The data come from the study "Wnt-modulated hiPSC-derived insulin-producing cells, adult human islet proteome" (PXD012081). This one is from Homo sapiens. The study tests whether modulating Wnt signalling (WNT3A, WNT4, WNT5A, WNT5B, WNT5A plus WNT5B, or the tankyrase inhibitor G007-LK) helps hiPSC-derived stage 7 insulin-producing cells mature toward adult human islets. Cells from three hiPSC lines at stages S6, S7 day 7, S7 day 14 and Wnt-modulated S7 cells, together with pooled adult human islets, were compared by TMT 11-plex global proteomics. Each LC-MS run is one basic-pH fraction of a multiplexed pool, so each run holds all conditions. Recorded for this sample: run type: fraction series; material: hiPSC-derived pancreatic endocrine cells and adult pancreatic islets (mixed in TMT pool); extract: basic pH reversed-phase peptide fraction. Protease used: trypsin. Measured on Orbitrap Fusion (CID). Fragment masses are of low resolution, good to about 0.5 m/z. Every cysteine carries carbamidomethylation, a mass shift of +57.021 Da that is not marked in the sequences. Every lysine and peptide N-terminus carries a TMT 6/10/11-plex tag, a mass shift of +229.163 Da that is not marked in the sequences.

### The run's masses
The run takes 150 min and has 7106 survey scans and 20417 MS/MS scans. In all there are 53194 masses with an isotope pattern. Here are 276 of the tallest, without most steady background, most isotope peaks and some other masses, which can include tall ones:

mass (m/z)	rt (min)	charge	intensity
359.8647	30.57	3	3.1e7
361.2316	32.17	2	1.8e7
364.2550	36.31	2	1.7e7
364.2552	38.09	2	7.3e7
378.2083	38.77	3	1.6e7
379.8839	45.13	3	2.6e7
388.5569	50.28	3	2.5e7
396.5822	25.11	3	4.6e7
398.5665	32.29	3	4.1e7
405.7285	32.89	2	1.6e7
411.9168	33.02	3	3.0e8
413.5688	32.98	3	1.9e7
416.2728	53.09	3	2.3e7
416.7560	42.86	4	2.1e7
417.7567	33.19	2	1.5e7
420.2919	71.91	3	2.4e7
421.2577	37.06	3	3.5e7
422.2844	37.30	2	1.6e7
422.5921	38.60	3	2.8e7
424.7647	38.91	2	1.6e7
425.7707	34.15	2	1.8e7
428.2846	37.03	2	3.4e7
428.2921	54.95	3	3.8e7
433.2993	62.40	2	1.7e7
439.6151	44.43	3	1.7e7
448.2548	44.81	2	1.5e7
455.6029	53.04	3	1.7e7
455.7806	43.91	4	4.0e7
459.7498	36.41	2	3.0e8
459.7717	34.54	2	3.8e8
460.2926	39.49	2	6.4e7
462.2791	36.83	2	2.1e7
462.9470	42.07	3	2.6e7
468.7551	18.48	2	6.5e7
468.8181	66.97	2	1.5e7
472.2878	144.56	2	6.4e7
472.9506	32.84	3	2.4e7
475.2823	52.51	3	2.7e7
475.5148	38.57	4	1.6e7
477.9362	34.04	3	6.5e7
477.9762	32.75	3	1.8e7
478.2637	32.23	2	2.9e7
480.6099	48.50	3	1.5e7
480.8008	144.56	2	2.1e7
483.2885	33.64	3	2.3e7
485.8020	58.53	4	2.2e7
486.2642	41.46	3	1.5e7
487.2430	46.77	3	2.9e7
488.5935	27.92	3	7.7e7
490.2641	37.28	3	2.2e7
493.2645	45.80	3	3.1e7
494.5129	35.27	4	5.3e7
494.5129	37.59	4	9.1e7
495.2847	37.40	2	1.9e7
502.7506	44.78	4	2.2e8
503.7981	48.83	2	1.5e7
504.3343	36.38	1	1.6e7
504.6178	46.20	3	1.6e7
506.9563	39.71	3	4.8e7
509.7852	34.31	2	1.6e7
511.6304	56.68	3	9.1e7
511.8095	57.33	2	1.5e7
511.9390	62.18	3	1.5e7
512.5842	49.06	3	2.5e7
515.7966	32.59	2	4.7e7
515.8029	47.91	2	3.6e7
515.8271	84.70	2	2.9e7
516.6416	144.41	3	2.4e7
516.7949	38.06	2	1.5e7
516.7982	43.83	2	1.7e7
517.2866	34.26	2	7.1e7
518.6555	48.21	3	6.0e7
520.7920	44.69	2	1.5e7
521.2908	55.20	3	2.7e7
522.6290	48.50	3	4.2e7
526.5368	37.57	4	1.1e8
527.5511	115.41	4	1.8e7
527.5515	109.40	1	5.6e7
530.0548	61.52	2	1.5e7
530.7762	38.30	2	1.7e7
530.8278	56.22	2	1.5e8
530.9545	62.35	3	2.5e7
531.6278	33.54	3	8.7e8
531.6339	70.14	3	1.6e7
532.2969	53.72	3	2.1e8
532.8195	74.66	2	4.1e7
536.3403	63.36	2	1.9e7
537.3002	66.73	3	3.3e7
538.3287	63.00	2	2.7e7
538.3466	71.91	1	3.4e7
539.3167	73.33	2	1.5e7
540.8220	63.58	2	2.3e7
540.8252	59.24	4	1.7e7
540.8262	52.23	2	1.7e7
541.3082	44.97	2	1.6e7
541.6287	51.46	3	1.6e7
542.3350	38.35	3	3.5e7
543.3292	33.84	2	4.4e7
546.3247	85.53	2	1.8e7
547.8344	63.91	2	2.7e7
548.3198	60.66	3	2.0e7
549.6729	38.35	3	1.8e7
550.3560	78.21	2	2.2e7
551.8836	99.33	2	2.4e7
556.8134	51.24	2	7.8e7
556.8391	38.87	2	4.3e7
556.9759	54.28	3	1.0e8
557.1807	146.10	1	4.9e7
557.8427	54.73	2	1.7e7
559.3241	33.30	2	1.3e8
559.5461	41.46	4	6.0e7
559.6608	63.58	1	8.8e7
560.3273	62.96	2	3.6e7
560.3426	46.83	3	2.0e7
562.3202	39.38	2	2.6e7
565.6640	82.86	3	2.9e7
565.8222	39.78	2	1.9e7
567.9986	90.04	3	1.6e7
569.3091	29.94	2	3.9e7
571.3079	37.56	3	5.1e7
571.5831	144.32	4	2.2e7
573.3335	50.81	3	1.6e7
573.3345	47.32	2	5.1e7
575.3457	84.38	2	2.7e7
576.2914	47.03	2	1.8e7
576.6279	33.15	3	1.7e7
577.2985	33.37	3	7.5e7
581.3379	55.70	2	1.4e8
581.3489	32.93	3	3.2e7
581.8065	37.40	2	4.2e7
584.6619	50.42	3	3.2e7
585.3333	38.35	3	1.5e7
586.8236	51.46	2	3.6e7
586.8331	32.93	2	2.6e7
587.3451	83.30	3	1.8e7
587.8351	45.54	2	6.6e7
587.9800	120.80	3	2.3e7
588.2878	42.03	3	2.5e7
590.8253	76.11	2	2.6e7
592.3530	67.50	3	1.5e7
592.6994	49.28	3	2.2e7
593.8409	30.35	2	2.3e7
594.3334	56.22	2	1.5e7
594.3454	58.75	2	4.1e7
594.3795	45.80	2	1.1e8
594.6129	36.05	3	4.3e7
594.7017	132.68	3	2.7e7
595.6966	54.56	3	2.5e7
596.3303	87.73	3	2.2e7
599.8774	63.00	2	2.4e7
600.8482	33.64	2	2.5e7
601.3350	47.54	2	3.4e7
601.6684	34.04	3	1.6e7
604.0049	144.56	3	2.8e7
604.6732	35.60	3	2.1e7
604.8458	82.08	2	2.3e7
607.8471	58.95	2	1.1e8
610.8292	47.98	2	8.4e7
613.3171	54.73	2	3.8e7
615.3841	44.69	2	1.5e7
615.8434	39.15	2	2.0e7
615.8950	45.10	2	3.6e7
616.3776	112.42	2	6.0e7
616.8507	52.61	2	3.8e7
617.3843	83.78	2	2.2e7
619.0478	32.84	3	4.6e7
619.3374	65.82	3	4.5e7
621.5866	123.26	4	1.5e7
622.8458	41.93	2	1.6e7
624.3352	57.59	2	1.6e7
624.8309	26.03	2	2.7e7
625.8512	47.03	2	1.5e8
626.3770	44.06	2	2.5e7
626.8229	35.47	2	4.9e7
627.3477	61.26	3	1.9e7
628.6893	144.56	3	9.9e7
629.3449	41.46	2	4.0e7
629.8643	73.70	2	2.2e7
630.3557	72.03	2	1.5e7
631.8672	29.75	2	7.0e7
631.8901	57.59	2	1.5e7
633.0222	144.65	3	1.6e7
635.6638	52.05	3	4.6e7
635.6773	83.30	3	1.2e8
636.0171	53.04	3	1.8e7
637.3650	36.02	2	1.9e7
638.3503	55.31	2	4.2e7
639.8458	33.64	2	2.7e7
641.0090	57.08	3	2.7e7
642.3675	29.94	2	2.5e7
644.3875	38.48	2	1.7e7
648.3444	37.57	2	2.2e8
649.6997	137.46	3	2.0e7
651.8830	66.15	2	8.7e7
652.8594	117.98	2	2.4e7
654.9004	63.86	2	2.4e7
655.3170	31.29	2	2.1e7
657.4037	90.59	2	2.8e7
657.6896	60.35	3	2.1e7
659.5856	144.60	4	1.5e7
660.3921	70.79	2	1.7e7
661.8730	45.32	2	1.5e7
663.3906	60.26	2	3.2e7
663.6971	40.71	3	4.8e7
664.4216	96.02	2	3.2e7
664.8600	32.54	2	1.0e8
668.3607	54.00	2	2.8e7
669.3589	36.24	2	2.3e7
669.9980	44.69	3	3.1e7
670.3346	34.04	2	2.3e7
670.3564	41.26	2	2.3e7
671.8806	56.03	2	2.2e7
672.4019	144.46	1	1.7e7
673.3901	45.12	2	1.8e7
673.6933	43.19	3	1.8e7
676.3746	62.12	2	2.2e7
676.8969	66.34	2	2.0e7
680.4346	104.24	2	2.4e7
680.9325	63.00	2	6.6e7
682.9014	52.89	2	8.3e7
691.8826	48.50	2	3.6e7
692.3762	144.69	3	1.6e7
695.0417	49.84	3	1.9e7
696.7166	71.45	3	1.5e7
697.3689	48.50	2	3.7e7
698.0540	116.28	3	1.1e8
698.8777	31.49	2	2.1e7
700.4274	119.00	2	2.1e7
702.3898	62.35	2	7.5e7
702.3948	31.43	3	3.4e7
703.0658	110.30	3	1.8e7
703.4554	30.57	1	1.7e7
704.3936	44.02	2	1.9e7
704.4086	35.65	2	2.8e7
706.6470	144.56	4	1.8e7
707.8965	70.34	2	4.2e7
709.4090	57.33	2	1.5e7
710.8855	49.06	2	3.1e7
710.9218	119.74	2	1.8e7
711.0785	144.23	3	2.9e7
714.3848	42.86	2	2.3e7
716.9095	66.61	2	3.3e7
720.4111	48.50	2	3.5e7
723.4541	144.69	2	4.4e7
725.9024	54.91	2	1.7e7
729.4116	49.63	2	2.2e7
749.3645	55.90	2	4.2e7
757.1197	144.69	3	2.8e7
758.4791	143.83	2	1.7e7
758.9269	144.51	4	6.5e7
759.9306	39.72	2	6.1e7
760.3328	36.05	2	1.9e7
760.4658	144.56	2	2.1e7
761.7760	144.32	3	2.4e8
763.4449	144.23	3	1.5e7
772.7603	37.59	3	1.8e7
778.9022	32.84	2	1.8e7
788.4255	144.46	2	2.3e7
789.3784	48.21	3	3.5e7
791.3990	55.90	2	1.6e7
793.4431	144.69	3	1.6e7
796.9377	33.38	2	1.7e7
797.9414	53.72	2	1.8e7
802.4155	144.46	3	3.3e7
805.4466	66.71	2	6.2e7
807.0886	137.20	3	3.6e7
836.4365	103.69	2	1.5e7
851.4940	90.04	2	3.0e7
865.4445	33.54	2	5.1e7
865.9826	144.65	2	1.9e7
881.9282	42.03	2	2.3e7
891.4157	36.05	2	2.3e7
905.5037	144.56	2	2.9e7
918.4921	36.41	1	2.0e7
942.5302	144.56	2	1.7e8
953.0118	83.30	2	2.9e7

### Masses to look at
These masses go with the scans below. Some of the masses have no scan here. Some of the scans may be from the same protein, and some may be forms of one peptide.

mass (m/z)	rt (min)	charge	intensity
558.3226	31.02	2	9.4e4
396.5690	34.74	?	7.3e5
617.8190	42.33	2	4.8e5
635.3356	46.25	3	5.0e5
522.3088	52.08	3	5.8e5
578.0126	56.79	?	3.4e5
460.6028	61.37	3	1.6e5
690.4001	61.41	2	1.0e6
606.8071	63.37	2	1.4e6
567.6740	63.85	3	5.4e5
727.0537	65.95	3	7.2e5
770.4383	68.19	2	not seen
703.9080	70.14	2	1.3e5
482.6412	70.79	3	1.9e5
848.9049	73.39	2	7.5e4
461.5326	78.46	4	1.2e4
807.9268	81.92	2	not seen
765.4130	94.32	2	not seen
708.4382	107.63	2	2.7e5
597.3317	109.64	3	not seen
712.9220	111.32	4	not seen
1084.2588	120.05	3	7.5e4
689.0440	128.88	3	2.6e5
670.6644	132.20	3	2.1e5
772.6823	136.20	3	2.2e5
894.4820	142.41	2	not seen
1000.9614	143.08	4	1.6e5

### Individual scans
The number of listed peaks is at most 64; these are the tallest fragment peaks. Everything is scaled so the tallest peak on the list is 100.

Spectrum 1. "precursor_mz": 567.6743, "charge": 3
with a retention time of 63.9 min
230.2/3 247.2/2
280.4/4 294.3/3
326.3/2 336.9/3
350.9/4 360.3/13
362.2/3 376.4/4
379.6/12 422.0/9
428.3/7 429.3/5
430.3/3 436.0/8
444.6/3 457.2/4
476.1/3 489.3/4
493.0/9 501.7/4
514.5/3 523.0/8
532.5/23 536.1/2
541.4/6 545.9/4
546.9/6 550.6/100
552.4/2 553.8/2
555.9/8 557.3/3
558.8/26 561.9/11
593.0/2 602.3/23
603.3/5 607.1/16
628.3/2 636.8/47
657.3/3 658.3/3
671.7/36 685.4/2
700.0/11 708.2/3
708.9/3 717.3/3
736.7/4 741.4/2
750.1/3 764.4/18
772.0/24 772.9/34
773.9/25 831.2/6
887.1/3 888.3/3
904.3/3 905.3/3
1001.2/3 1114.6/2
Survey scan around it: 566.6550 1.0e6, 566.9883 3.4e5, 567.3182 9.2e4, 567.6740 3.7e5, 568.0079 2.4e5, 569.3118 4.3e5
Marked peaks: y3 360.3, y4 489.3, y5 602.3, y6 717.3, y7 831.2, y10 1114.6, b3++ 379.6, b5++ 493.0, b6++ 550.6, b7++ 607.1, b8++ 671.7, b9++ 700.0, b10++ 764.4, precursor-H2O+++ 561.9, y5 isotope 603.3
Best hit: KLGINDIEGQR
Match confidence: secure, 99%
From: AT-rich interactive domain-containing protein 2 (ARID2, Q68CP9)

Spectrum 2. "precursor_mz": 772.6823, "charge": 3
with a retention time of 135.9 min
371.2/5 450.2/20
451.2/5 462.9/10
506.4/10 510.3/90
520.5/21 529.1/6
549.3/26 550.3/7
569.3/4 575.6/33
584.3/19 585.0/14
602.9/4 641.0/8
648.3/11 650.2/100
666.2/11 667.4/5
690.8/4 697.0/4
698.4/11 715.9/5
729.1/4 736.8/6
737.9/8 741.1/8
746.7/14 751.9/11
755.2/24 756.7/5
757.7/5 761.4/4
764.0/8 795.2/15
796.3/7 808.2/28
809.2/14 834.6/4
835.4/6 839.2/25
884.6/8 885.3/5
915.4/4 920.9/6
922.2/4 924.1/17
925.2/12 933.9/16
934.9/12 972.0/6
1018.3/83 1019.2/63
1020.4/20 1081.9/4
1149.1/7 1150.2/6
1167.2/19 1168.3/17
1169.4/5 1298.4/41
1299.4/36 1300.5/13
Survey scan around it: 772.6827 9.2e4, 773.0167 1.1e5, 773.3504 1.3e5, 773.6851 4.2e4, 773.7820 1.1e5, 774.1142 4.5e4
Marked peaks: y3 450.2, y4 549.3, y5 648.3, y6 808.2, y8 1018.3, y9++ 575.6, y12++ 761.4, b3 666.2, b4 795.2, b5 924.1, b7 1167.2, b7++ 584.3, b8 1298.4, b8++ 650.2, b9++ 698.4, b10++ 755.2, b12++ 884.6, b13++ 933.9, y3 isotope 451.2, y4 isotope 550.3, b3 isotope 667.4, b4 isotope 796.3, y6 isotope 809.2, b5 isotope 925.2, y8 isotope 1019.2, b7 isotope 1168.3, b8 isotope 1299.4
Best hit: LYCEEDQMPICVVCDR
Match confidence: secure, 99%
From: Zinc finger protein RFP (TRIM27, P14373)

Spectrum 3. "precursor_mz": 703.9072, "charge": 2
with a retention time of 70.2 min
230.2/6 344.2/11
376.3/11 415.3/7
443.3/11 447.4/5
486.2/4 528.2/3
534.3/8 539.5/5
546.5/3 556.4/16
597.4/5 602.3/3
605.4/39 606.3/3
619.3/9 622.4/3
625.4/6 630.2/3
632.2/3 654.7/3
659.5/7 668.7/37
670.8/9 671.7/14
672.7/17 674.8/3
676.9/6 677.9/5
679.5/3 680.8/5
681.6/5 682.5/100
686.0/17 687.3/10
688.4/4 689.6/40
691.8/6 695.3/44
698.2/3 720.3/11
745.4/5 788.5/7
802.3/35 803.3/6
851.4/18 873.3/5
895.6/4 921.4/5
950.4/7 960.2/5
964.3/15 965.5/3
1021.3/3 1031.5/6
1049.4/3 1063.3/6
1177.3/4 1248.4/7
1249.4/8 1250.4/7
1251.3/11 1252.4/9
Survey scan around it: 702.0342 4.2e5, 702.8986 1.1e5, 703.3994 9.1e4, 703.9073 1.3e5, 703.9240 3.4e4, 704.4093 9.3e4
Marked peaks: y1 376.3, y2 447.4, y3 534.3, y4 605.4, y5 720.3, y6 851.4, y7 964.3, b1 344.2, b2 443.3, b3 556.4, b4 687.3, b5 802.3, b8 1031.5, a2 415.3, a3 528.2, precursor-H2O++ 695.3, y4 isotope 606.3, b4 isotope 688.4, b5 isotope 803.3, y7 isotope 965.5
Best hit: NVLMDASAK
Match confidence: secure, 99%
From: E3 ubiquitin-protein ligase HERC2 (HERC2, O95714)

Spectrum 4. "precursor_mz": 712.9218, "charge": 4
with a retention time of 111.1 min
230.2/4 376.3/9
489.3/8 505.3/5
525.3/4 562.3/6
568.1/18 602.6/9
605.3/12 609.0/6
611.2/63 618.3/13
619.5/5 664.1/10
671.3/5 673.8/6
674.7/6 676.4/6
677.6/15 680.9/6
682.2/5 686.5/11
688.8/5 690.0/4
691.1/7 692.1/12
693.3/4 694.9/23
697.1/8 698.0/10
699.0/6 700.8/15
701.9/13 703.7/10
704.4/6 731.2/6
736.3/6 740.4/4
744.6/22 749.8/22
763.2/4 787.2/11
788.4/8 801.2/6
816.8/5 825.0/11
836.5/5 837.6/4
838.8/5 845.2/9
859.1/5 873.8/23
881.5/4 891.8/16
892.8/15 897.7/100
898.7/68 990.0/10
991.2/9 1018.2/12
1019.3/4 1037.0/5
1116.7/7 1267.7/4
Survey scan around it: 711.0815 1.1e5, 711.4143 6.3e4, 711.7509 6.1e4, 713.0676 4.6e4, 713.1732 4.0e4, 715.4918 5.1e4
Marked peaks: y1 376.3, y2 489.3, y3 602.6, y6++ 609.0, y8+++ 568.1, y9+++ 611.2, y13+++ 744.6, y16+++ 845.2, b3 505.3, b4 618.3, b11++ 816.8, b12+++ 664.1, b14+++ 749.8, b4 isotope 619.5
Best hit: SMGLPTSDEQKKQEILK
Match confidence: secure, 99%
From: Nuclear migration protein nudC (NUDC, Q9Y266)

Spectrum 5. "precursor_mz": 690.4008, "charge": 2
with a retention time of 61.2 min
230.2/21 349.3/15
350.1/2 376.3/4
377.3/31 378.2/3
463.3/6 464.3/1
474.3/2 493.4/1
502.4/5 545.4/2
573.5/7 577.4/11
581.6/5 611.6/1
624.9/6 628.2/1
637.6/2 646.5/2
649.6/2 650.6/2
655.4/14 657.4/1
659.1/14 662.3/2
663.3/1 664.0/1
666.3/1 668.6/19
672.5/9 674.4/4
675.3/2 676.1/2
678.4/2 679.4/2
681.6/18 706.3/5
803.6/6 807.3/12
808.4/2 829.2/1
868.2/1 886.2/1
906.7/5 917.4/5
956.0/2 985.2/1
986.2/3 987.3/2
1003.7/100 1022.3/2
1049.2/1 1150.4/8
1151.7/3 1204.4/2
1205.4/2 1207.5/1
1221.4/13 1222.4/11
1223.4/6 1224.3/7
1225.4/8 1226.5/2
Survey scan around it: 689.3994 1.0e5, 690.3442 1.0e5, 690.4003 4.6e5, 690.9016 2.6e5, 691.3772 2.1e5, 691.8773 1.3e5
Marked peaks: y1 376.3, y2 463.3, y3 577.4, y4 706.3, y5 807.3, y6 906.7, y7 1003.7, y7++ 502.4, b1 377.3, b3 573.5, b4 674.4, b5 803.6, b6 917.4, a1 349.3, a3 545.4, precursor-H2O++ 681.6, b1 isotope 378.2, y2 isotope 464.3, b4 isotope 675.3, y5 isotope 808.4
Best hit: FPVTENSK
Match confidence: secure, 99%
From: Nicotinamide phosphoribosyltransferase (NAMPT, P43490)

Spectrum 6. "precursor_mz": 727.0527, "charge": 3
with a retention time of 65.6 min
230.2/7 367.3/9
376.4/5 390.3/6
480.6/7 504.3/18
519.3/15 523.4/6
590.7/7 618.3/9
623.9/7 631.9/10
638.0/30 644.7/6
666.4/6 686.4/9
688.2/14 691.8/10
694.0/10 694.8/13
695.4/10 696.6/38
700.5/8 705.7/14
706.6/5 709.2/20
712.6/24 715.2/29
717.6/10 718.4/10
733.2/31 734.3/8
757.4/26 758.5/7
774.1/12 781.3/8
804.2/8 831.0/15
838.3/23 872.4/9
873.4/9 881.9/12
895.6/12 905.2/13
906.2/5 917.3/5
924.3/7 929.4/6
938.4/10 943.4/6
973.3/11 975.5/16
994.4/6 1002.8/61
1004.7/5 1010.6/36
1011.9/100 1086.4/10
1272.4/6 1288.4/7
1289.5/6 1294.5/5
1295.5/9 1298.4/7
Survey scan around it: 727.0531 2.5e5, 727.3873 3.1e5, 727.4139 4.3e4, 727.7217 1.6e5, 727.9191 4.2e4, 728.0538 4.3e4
Marked peaks: y4 504.3, y8 905.2, y9++ 631.9, y10++ 688.2, y12++ 781.3, y13++ 831.0, y14++ 895.6, b1 390.3, b2 519.3, b3 618.3, b4 733.2, b4++ 367.3, b5 804.2, b6 917.3, b7++ 638.0, b8++ 666.4, b10++ 774.1, b11++ 838.3, b12++ 881.9, b13++ 938.4, b14++ 1002.8, b4 isotope 734.3, y8 isotope 906.2
Best hit: CEVDALKGTNESLER
Match confidence: secure, 99%
From: Vimentin (VIM, P08670)

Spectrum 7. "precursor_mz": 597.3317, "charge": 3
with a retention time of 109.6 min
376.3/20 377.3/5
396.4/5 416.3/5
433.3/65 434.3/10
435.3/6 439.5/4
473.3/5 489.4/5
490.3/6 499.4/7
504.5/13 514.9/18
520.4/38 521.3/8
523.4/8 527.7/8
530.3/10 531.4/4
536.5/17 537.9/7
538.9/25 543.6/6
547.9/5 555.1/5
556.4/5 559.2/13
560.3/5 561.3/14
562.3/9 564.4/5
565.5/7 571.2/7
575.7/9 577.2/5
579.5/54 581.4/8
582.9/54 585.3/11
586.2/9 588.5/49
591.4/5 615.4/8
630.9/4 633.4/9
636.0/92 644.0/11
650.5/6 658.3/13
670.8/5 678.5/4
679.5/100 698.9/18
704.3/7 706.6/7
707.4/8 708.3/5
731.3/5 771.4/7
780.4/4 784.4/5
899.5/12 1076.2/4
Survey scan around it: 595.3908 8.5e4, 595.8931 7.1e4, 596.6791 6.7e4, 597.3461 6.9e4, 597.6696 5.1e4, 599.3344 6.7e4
Marked peaks: y1 376.3, y2 433.3, y3 520.4, y4 633.4, b2 490.3, b3 561.3, b4 658.3, b5 771.4, b6 899.5, b7++ 514.9, b8++ 579.5, b9++ 636.0, b10++ 679.5, y2-NH3 416.3, b11-H2O++ 698.9, y1 isotope 377.3, y2 isotope 434.3, y3 isotope 521.3
Best hit: EMAPLQEELSGK
Match confidence: secure, 99%
From: FYVE and coiled-coil domain-containing protein 1 (FYCO1, Q9BQS8)

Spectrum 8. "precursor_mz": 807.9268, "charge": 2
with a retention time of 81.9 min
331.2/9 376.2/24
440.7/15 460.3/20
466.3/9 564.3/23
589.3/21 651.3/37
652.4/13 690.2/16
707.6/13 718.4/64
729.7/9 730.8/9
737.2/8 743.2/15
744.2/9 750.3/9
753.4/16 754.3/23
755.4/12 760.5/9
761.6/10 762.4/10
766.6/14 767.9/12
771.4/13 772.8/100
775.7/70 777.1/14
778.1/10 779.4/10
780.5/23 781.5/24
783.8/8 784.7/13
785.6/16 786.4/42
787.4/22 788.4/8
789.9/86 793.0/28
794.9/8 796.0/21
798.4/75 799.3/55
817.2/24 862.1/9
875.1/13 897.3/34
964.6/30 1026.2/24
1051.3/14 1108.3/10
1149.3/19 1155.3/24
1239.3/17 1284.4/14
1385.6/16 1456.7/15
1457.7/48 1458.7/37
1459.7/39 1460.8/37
Marked peaks: y1 376.2, y3 564.3, y4 651.3, y5 798.4, y6 897.3, y9 1284.4, b1 331.2, b2 460.3, b3 589.3, b4 718.4, b5 817.2, b6 964.6, b7 1051.3, b9 1239.3, a4 690.2, y4 isotope 652.4
Best hit: TEEEVFSGMK
Match confidence: secure, 99%
From: Versican core protein (VCAN, P13611)

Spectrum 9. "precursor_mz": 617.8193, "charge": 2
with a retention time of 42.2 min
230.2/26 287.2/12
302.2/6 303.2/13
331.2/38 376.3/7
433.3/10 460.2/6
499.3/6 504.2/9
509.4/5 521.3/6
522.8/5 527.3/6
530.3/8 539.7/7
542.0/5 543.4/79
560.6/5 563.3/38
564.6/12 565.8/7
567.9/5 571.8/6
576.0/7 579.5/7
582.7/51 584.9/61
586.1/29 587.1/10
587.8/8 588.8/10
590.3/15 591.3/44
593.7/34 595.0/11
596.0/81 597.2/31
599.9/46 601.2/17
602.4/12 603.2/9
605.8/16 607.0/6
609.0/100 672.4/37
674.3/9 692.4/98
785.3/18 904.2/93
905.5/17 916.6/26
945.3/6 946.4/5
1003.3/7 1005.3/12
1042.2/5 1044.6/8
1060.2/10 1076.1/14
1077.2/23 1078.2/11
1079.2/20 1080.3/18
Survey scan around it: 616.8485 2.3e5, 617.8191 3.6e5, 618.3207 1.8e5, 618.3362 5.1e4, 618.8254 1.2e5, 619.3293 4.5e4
Marked peaks: y5 563.3, y6 692.4, y8 904.2, b1 331.2, b3 543.4, b4 672.4, b5 785.3, b6 916.6, y3-NH3 302.2, y4-NH3 433.3, a1 303.2, precursor-H2O++ 609.0
Best hit: TPDEIMSGR
Match confidence: secure, 99%
From: Transcription factor ETV6 (ETV6, P41212)

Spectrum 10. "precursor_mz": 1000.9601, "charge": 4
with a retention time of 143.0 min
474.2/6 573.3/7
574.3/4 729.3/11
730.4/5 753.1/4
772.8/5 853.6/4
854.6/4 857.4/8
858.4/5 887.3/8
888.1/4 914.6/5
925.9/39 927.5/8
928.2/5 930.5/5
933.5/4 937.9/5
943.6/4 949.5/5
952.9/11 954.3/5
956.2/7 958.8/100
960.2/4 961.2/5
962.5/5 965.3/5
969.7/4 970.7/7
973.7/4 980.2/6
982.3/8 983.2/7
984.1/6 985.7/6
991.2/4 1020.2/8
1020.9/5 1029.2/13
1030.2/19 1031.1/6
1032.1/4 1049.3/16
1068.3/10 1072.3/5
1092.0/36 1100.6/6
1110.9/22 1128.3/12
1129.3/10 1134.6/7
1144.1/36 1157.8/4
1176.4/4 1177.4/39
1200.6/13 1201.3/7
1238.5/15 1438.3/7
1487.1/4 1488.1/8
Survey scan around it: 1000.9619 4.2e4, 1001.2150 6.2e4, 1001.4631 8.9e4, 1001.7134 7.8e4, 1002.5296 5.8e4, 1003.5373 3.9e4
Marked peaks: y4 474.2, y5 573.3, y7 729.3, y9 857.4, y11 1029.2, b22+++ 887.3, b24+++ 958.8, y10-H2O 954.3, y12 or b18++ 1128.3, y7 isotope 730.4
Best hit: LVHDMNHPPSGEYFGQCGGCGEDVVGDGAGVVALDR
Match confidence: probable, 90%
From: Thyroid receptor-interacting protein 6 (TRIP6, Q15654)

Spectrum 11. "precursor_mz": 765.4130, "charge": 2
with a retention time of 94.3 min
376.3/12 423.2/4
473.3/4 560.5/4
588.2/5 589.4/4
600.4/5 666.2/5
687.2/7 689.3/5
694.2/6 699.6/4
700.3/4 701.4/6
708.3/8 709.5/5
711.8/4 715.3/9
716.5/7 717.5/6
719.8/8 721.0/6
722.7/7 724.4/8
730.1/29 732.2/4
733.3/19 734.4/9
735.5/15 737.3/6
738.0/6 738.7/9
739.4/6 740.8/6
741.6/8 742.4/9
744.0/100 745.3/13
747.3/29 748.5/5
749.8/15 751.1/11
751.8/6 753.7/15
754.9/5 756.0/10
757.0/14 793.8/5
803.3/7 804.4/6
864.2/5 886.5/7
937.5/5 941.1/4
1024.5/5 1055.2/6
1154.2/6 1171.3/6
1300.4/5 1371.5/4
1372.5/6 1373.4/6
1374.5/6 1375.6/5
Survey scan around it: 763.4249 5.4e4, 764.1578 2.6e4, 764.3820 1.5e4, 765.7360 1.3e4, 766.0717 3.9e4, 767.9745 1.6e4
Marked peaks: y1 376.3, y6 1024.5, b3 666.2, y4-NH3 700.3
Best hit: EFCFQNVK
Match confidence: probable, 90%
From: Type II inositol 1,4,5-trisphosphate 5-phosphatase (INPP5B, P32019)

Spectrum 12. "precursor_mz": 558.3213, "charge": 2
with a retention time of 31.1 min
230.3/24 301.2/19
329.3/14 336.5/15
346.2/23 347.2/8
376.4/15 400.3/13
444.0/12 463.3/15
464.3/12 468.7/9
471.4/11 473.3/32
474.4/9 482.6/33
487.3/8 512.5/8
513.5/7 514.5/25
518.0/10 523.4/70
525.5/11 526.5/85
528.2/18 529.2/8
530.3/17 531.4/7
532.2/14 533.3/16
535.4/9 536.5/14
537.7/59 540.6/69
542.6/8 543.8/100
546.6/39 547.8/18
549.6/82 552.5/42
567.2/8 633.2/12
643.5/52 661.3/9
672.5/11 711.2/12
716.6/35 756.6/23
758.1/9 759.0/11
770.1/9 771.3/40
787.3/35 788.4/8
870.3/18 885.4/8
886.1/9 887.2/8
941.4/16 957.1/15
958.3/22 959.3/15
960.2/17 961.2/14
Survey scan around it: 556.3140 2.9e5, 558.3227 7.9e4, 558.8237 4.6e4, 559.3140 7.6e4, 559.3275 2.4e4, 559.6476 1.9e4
Marked peaks: y4 473.3, y6 716.6, y7 787.3, b1 329.3, b2 400.3, b3 514.5, b4 643.5, b5 756.6, precursor-H2O++ 549.6, y4 isotope 474.4, y7 isotope 788.4
Best hit: VANELNAR
Match confidence: secure, 99%
From: Solute carrier family 66 member 2 (SLC66A2, Q8N2U9)

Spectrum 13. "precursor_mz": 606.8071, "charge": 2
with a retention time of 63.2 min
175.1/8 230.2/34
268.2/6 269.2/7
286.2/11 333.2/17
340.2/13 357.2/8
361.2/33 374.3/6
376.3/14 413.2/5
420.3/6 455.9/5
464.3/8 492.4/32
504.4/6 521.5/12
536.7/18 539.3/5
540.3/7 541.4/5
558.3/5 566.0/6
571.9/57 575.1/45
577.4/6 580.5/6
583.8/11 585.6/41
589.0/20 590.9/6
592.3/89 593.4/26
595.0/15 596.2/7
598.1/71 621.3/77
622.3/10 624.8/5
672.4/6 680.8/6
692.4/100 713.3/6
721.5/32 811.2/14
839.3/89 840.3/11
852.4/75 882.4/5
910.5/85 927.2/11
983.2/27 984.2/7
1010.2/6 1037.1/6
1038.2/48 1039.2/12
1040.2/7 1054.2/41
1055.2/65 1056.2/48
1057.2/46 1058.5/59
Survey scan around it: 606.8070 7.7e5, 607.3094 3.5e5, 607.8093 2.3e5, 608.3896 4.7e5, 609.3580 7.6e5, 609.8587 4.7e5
Marked peaks: y1 175.1, y3 374.3, y4 521.5, y5 592.3, y6 721.5, y7 852.4, b1 361.2, b2 492.4, b3 621.3, b4 692.4, b5 839.3, b6 910.5, y2-NH3 286.2, y3-NH3 357.2, y4-NH3 504.4, a1 333.2, a2 464.3, precursor-H2O++ 598.1, b3 isotope 622.3, b5 isotope 840.3
Best hit: MMEAFAQR
Match confidence: secure, 99%
From: Cytohesin-1 (CYTH1, Q15438) (or a close relative)

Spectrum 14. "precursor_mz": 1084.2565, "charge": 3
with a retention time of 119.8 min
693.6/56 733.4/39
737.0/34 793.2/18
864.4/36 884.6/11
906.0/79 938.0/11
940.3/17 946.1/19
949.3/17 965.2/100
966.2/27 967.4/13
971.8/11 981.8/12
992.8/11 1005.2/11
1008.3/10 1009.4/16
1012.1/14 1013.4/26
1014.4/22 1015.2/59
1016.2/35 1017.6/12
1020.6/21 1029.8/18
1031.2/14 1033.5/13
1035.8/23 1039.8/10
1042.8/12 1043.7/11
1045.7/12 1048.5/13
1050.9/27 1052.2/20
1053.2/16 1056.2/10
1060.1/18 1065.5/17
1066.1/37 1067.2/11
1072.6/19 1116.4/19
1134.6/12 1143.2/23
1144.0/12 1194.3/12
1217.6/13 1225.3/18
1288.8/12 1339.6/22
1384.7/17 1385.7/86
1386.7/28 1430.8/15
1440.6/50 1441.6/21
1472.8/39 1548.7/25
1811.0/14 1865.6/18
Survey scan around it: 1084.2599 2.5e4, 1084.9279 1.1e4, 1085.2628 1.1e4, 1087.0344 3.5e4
Marked peaks: y5 1015.2, y6 1116.4, y7 1217.6, y8 1288.8, y9 1385.7, y9++ 693.6, y10 1472.8, y10++ 737.0, y13 1811.0, y13++ 906.0, y15++ 1013.4, y18++ 1194.3, b6 864.4, b7 965.2, b10 1339.6, b11 1440.6, b16++ 981.8, b17++ 1017.6, y2 or b5 733.4, b7 isotope 966.2, y5 isotope 1016.2, y9 isotope 1386.7, b11 isotope 1441.6
Best hit: SSSLEMTPYNTPQLSPATTPANKK
Match confidence: secure, 99%
From: GTPase-activating protein and VPS9 domain-containing protein 1 (GAPVD1, Q14C86)

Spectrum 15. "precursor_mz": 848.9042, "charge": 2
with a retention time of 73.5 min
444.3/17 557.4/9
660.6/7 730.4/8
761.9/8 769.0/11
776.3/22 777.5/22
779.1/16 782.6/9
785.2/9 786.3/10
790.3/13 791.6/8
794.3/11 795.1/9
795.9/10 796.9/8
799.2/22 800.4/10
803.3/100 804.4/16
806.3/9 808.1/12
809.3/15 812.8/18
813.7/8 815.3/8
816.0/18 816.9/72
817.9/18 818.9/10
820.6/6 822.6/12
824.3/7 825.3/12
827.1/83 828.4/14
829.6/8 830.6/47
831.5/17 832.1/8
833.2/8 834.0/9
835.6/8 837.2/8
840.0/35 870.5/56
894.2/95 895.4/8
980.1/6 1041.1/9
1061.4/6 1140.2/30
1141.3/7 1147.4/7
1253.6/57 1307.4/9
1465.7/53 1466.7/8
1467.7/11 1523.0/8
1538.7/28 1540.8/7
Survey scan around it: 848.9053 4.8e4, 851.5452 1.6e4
Marked peaks: y4 444.3, y5 557.4, y7 803.3, y10 1147.4, y11 1307.4, b4 779.1, b5 894.2, b7 1140.2, b8 1253.6, b10 1465.7, y7-NH3 786.3, precursor-H2O++ 840.0, y7 isotope 804.4, b5 isotope 895.4, b7 isotope 1141.3, b10 isotope 1466.7
Best hit: CCTQDFVLPDGR
Match confidence: secure, 99%
From: Cytochrome P450 4F11 (CYP4F11, Q9HBI6)

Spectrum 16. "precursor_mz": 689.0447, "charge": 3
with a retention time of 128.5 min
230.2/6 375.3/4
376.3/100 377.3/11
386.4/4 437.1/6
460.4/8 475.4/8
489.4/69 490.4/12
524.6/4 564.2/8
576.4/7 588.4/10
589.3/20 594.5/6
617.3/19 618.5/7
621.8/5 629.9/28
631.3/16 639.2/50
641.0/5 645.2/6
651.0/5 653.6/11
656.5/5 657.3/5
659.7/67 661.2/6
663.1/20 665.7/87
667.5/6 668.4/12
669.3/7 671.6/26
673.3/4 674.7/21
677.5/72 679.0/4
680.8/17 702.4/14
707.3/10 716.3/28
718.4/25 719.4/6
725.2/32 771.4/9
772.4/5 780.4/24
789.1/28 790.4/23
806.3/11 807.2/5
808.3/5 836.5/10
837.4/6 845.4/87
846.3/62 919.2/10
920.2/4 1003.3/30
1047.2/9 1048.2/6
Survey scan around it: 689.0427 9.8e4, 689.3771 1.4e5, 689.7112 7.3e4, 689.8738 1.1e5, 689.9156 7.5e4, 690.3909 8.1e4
Marked peaks: y1 376.3, y2 489.4, y3 617.3, y4 718.4, b4 707.3, b5 806.3, b6++ 460.4, b8++ 588.4, b9++ 639.2, b10++ 674.7, b11++ 725.2, b12++ 789.1, b13++ 845.4, y5-H2O 771.4, b9-H2O++ 629.9, b13-H2O++ 836.5, a3 564.2, y1 isotope 377.3, y2 isotope 490.4, y4 isotope 719.4, b5 isotope 807.2
Best hit: MCADVLQQTATQIK
Match confidence: secure, 99%
From: Mediator of RNA polymerase II transcription subunit 24 (MED24, O75448)

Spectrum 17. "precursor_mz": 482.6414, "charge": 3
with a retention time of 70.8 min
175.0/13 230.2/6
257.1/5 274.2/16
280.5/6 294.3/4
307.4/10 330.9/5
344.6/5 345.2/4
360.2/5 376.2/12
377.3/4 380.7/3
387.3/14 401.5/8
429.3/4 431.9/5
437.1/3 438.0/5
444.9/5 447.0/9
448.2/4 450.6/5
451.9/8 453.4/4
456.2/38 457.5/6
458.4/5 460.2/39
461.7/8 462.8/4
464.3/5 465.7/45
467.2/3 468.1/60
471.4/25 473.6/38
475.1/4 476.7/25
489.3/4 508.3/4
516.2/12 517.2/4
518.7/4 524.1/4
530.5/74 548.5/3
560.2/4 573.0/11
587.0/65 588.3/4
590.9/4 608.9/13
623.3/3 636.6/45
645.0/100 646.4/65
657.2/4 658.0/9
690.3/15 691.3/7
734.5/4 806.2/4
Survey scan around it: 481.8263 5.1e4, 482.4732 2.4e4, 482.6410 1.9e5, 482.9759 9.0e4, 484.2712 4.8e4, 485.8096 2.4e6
Marked peaks: y1 175.0, y2 274.2, y3 387.3, y4 516.2, b3++ 401.5, b4++ 465.7, b5++ 530.5, b6++ 587.0, b7++ 636.6, y2-NH3 257.1, precursor-H2O+++ 476.7, y4 isotope 517.2
Best hit: KTLEEIVR
Match confidence: secure, 99%
From: Type II inositol 1,4,5-trisphosphate 5-phosphatase (INPP5B, P32019)

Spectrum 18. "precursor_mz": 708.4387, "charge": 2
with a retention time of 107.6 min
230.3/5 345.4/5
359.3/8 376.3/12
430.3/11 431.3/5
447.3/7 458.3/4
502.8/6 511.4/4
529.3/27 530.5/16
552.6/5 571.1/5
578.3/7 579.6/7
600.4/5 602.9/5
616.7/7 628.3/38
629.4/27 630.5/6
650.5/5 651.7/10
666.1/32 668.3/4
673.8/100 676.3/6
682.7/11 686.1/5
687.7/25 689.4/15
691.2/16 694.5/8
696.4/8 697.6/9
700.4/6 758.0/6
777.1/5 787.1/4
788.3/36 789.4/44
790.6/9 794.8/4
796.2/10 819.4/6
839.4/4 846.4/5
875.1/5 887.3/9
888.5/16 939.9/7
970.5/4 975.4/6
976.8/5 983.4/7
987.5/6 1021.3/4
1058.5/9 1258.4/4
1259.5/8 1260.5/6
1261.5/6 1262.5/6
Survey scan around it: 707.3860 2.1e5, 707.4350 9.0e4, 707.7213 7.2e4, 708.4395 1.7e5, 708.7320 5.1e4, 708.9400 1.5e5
Marked peaks: y1 376.3, y2 447.3, y3 578.3, y4 691.2, y5 788.3, y6 887.3, b2 430.3, b3 529.3, b4 628.3, b3-H2O 511.4, a4 600.4
Best hit: EAVVPIMAK
Match confidence: secure, 99%
From: Lysosomal thioesterase PPT2 (PPT2, Q9UMR5)

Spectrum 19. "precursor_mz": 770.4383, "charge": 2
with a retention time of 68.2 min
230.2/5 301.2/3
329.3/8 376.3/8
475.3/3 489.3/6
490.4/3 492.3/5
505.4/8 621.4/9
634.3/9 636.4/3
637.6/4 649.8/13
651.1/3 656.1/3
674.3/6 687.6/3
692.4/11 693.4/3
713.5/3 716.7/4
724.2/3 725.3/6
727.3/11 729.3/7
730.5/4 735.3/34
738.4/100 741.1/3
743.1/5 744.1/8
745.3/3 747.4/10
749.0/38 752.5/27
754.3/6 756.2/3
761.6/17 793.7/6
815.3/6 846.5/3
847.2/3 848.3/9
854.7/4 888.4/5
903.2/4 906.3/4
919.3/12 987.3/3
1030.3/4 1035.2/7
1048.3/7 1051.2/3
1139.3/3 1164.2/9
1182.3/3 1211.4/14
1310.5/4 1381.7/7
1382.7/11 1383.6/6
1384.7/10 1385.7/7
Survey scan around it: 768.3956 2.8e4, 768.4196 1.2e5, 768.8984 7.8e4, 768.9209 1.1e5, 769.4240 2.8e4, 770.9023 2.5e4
Marked peaks: y1 376.3, y2 505.4, y3 634.3, y4 747.4, y5 848.3, y6 919.3, y8 1211.4, b1 329.3, b2 492.3, b3 621.4, b4 692.4, b6 906.3, y4-H2O 729.3, b4-H2O 674.3, b6-H2O 888.4, a1 301.2, precursor-H2O++ 761.6, b4 isotope 693.4
Best hit: VYEATIEEK
Match confidence: secure, 99%
From: Probable helicase with zinc finger domain (HELZ, P42694)

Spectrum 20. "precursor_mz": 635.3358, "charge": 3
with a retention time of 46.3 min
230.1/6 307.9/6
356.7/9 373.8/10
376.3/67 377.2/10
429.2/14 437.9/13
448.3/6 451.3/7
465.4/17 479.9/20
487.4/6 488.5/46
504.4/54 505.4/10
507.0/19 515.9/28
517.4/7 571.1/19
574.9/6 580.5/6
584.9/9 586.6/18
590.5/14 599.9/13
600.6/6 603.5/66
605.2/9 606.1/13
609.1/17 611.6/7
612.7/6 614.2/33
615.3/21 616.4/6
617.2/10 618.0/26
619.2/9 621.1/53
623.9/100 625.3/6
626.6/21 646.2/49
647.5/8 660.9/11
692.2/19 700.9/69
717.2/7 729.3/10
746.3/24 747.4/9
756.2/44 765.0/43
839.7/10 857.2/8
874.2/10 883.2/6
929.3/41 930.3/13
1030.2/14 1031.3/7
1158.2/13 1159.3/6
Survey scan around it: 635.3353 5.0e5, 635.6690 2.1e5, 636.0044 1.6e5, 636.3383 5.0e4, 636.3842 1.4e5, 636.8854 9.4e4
Marked peaks: y1 376.3, y2 504.4, y4 746.3, y4++ 373.8, y5 874.2, y5++ 437.9, y6++ 488.5, b3 517.4, b4 646.2, b6 929.3, b6++ 465.4, b7 1030.2, b7++ 515.9, b10++ 700.9, b11++ 765.0, y3-H2O 614.2, y4-NH3 729.3, y1 isotope 377.2, y2 isotope 505.4, y4 isotope 747.4, b6 isotope 930.3, b7 isotope 1031.3
Best hit: SAEEPWTQNQQK
Match confidence: secure, 99%
From: DnaJ homolog subfamily C member 1 (DNAJC1, Q96KC8)

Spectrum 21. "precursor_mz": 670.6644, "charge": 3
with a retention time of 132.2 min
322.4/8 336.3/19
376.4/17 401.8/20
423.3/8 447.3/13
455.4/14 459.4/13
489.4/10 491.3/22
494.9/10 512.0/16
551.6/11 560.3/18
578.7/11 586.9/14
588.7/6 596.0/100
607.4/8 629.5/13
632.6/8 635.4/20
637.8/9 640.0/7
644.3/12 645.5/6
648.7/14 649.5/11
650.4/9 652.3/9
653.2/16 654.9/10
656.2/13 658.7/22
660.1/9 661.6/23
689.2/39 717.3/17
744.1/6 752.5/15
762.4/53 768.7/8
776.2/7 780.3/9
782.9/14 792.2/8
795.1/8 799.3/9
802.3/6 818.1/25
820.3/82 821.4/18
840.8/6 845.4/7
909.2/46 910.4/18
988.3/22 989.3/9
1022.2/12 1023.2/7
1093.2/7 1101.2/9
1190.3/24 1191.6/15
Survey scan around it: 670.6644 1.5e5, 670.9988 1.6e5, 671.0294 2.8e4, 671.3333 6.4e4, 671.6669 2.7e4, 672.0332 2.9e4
Marked peaks: y6 762.4, y7 909.2, y7++ 455.4, y8 1022.2, y8++ 512.0, y9 1093.2, y10 1190.3, y10++ 596.0, y11++ 661.6, y14++ 840.8, b4 689.2, b5 820.3, b7 988.3, b7++ 494.9, b8 1101.2, b8++ 551.6, y6-H2O 744.1, b5-H2O 802.3, y4 or a3 560.3, b5 isotope 821.4, y7 isotope 910.4, b7 isotope 989.3, y8 isotope 1023.2
Best hit: TCPTMPALFSDHTFR
Match confidence: secure, 99%
From: Integrator complex subunit 4 (INTS4, Q96HW7)

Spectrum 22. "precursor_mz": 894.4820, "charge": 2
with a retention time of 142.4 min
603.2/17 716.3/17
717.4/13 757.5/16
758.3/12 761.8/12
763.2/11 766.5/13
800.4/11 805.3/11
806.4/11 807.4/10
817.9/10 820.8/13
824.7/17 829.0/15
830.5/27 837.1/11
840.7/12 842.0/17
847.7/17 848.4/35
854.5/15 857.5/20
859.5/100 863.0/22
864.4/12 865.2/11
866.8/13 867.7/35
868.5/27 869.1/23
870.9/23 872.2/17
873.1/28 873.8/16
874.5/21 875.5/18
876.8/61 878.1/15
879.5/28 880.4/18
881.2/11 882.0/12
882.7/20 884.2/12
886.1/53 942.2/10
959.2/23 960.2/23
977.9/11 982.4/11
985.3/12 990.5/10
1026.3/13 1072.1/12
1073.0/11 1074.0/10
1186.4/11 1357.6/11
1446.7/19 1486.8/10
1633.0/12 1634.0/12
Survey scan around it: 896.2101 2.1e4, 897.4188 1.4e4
Marked peaks: y8 959.2, b3 603.2, b4 716.3
Best hit: IMELLGQNEVEQR
Match confidence: probable, 90%
From: Uridine-cytidine kinase 1 (UCK1, Q9HA47)

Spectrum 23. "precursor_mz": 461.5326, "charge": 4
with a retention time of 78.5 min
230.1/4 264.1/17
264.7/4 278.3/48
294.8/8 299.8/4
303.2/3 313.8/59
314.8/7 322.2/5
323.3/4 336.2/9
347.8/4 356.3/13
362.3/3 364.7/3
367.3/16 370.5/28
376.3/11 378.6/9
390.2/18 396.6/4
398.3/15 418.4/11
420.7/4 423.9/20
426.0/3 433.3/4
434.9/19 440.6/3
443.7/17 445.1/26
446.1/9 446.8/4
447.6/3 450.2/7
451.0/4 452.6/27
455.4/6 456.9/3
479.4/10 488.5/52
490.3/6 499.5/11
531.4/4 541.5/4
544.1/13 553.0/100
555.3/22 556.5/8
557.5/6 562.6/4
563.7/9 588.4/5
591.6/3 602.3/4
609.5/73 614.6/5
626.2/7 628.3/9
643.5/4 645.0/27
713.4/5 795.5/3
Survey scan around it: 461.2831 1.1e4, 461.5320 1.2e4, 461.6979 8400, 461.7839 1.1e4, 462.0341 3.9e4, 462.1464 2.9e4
Marked peaks: y1 376.3, y2++ 367.3, y3++ 423.9, y4++ 488.5, y5++ 553.0, y6++ 609.5, y7++ 645.0, y8++ 713.4, b2 418.4, b3 555.3, b3++ 278.3, b4++ 313.8, b5++ 370.5, b6++ 434.9, b7++ 499.5, a2 390.2
Best hit: MGHALEEIKK
Match confidence: secure, 99%
From: KH domain-containing, RNA-binding, signal transduction-associated protein 3 (KHDRBS3, O75525)

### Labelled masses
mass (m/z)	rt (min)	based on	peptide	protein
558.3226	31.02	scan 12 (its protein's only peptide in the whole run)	VANELNAR	SLC66A2 (rests on one peptide)
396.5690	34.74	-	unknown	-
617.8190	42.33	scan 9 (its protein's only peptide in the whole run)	TPDEIMSGR	ETV6 (rests on one peptide)
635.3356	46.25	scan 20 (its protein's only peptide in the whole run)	SAEEPWTQNQQK	DNAJC1 (rests on one peptide)
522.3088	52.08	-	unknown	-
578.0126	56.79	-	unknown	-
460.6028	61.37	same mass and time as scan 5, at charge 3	FPVTENSK	NAMPT
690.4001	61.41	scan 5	FPVTENSK	NAMPT
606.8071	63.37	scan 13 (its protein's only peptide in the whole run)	MMEAFAQR	CYTH1 (or a close relative) (rests on one peptide)
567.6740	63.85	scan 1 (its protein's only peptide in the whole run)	KLGINDIEGQR	ARID2 (rests on one peptide)
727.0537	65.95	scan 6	CEVDALKGTNESLER	VIM
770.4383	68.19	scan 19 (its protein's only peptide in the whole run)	VYEATIEEK	HELZ (rests on one peptide)
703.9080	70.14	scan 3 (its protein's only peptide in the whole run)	NVLMDASAK	HERC2 (rests on one peptide)
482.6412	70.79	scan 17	KTLEEIVR	INPP5B
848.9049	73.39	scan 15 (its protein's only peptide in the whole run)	CCTQDFVLPDGR	CYP4F11 (rests on one peptide)
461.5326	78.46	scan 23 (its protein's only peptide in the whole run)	MGHALEEIKK	KHDRBS3 (rests on one peptide)
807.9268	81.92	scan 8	TEEEVFSGMK	VCAN
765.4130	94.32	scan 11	EFCFQNVK	INPP5B
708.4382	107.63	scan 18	EAVVPIMAK	PPT2
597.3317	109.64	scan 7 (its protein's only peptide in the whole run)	EMAPLQEELSGK	FYCO1 (rests on one peptide)
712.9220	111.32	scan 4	SMGLPTSDEQKKQEILK	NUDC
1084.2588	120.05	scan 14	SSSLEMTPYNTPQLSPATTPANKK	GAPVD1
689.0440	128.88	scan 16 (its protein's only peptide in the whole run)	MCADVLQQTATQIK	MED24 (rests on one peptide)
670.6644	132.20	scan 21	TCPTMPALFSDHTFR	INTS4
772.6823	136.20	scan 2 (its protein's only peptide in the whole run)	LYCEEDQMPICVVCDR	TRIM27 (rests on one peptide)
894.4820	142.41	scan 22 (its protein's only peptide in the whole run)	IMELLGQNEVEQR	UCK1 (rests on one peptide)
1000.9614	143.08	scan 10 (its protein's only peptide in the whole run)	LVHDMNHPPSGEYFGQCGGCGEDVVGDGAGVVALDR	TRIP6 (rests on one peptide)

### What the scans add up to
- Scans 11 and 17: 2 peptides of Type II inositol 1,4,5-trisphosphate 5-phosphatase (INPP5B, P32019). These scans cover residues 650-657 and 676-683 of its 993 residues.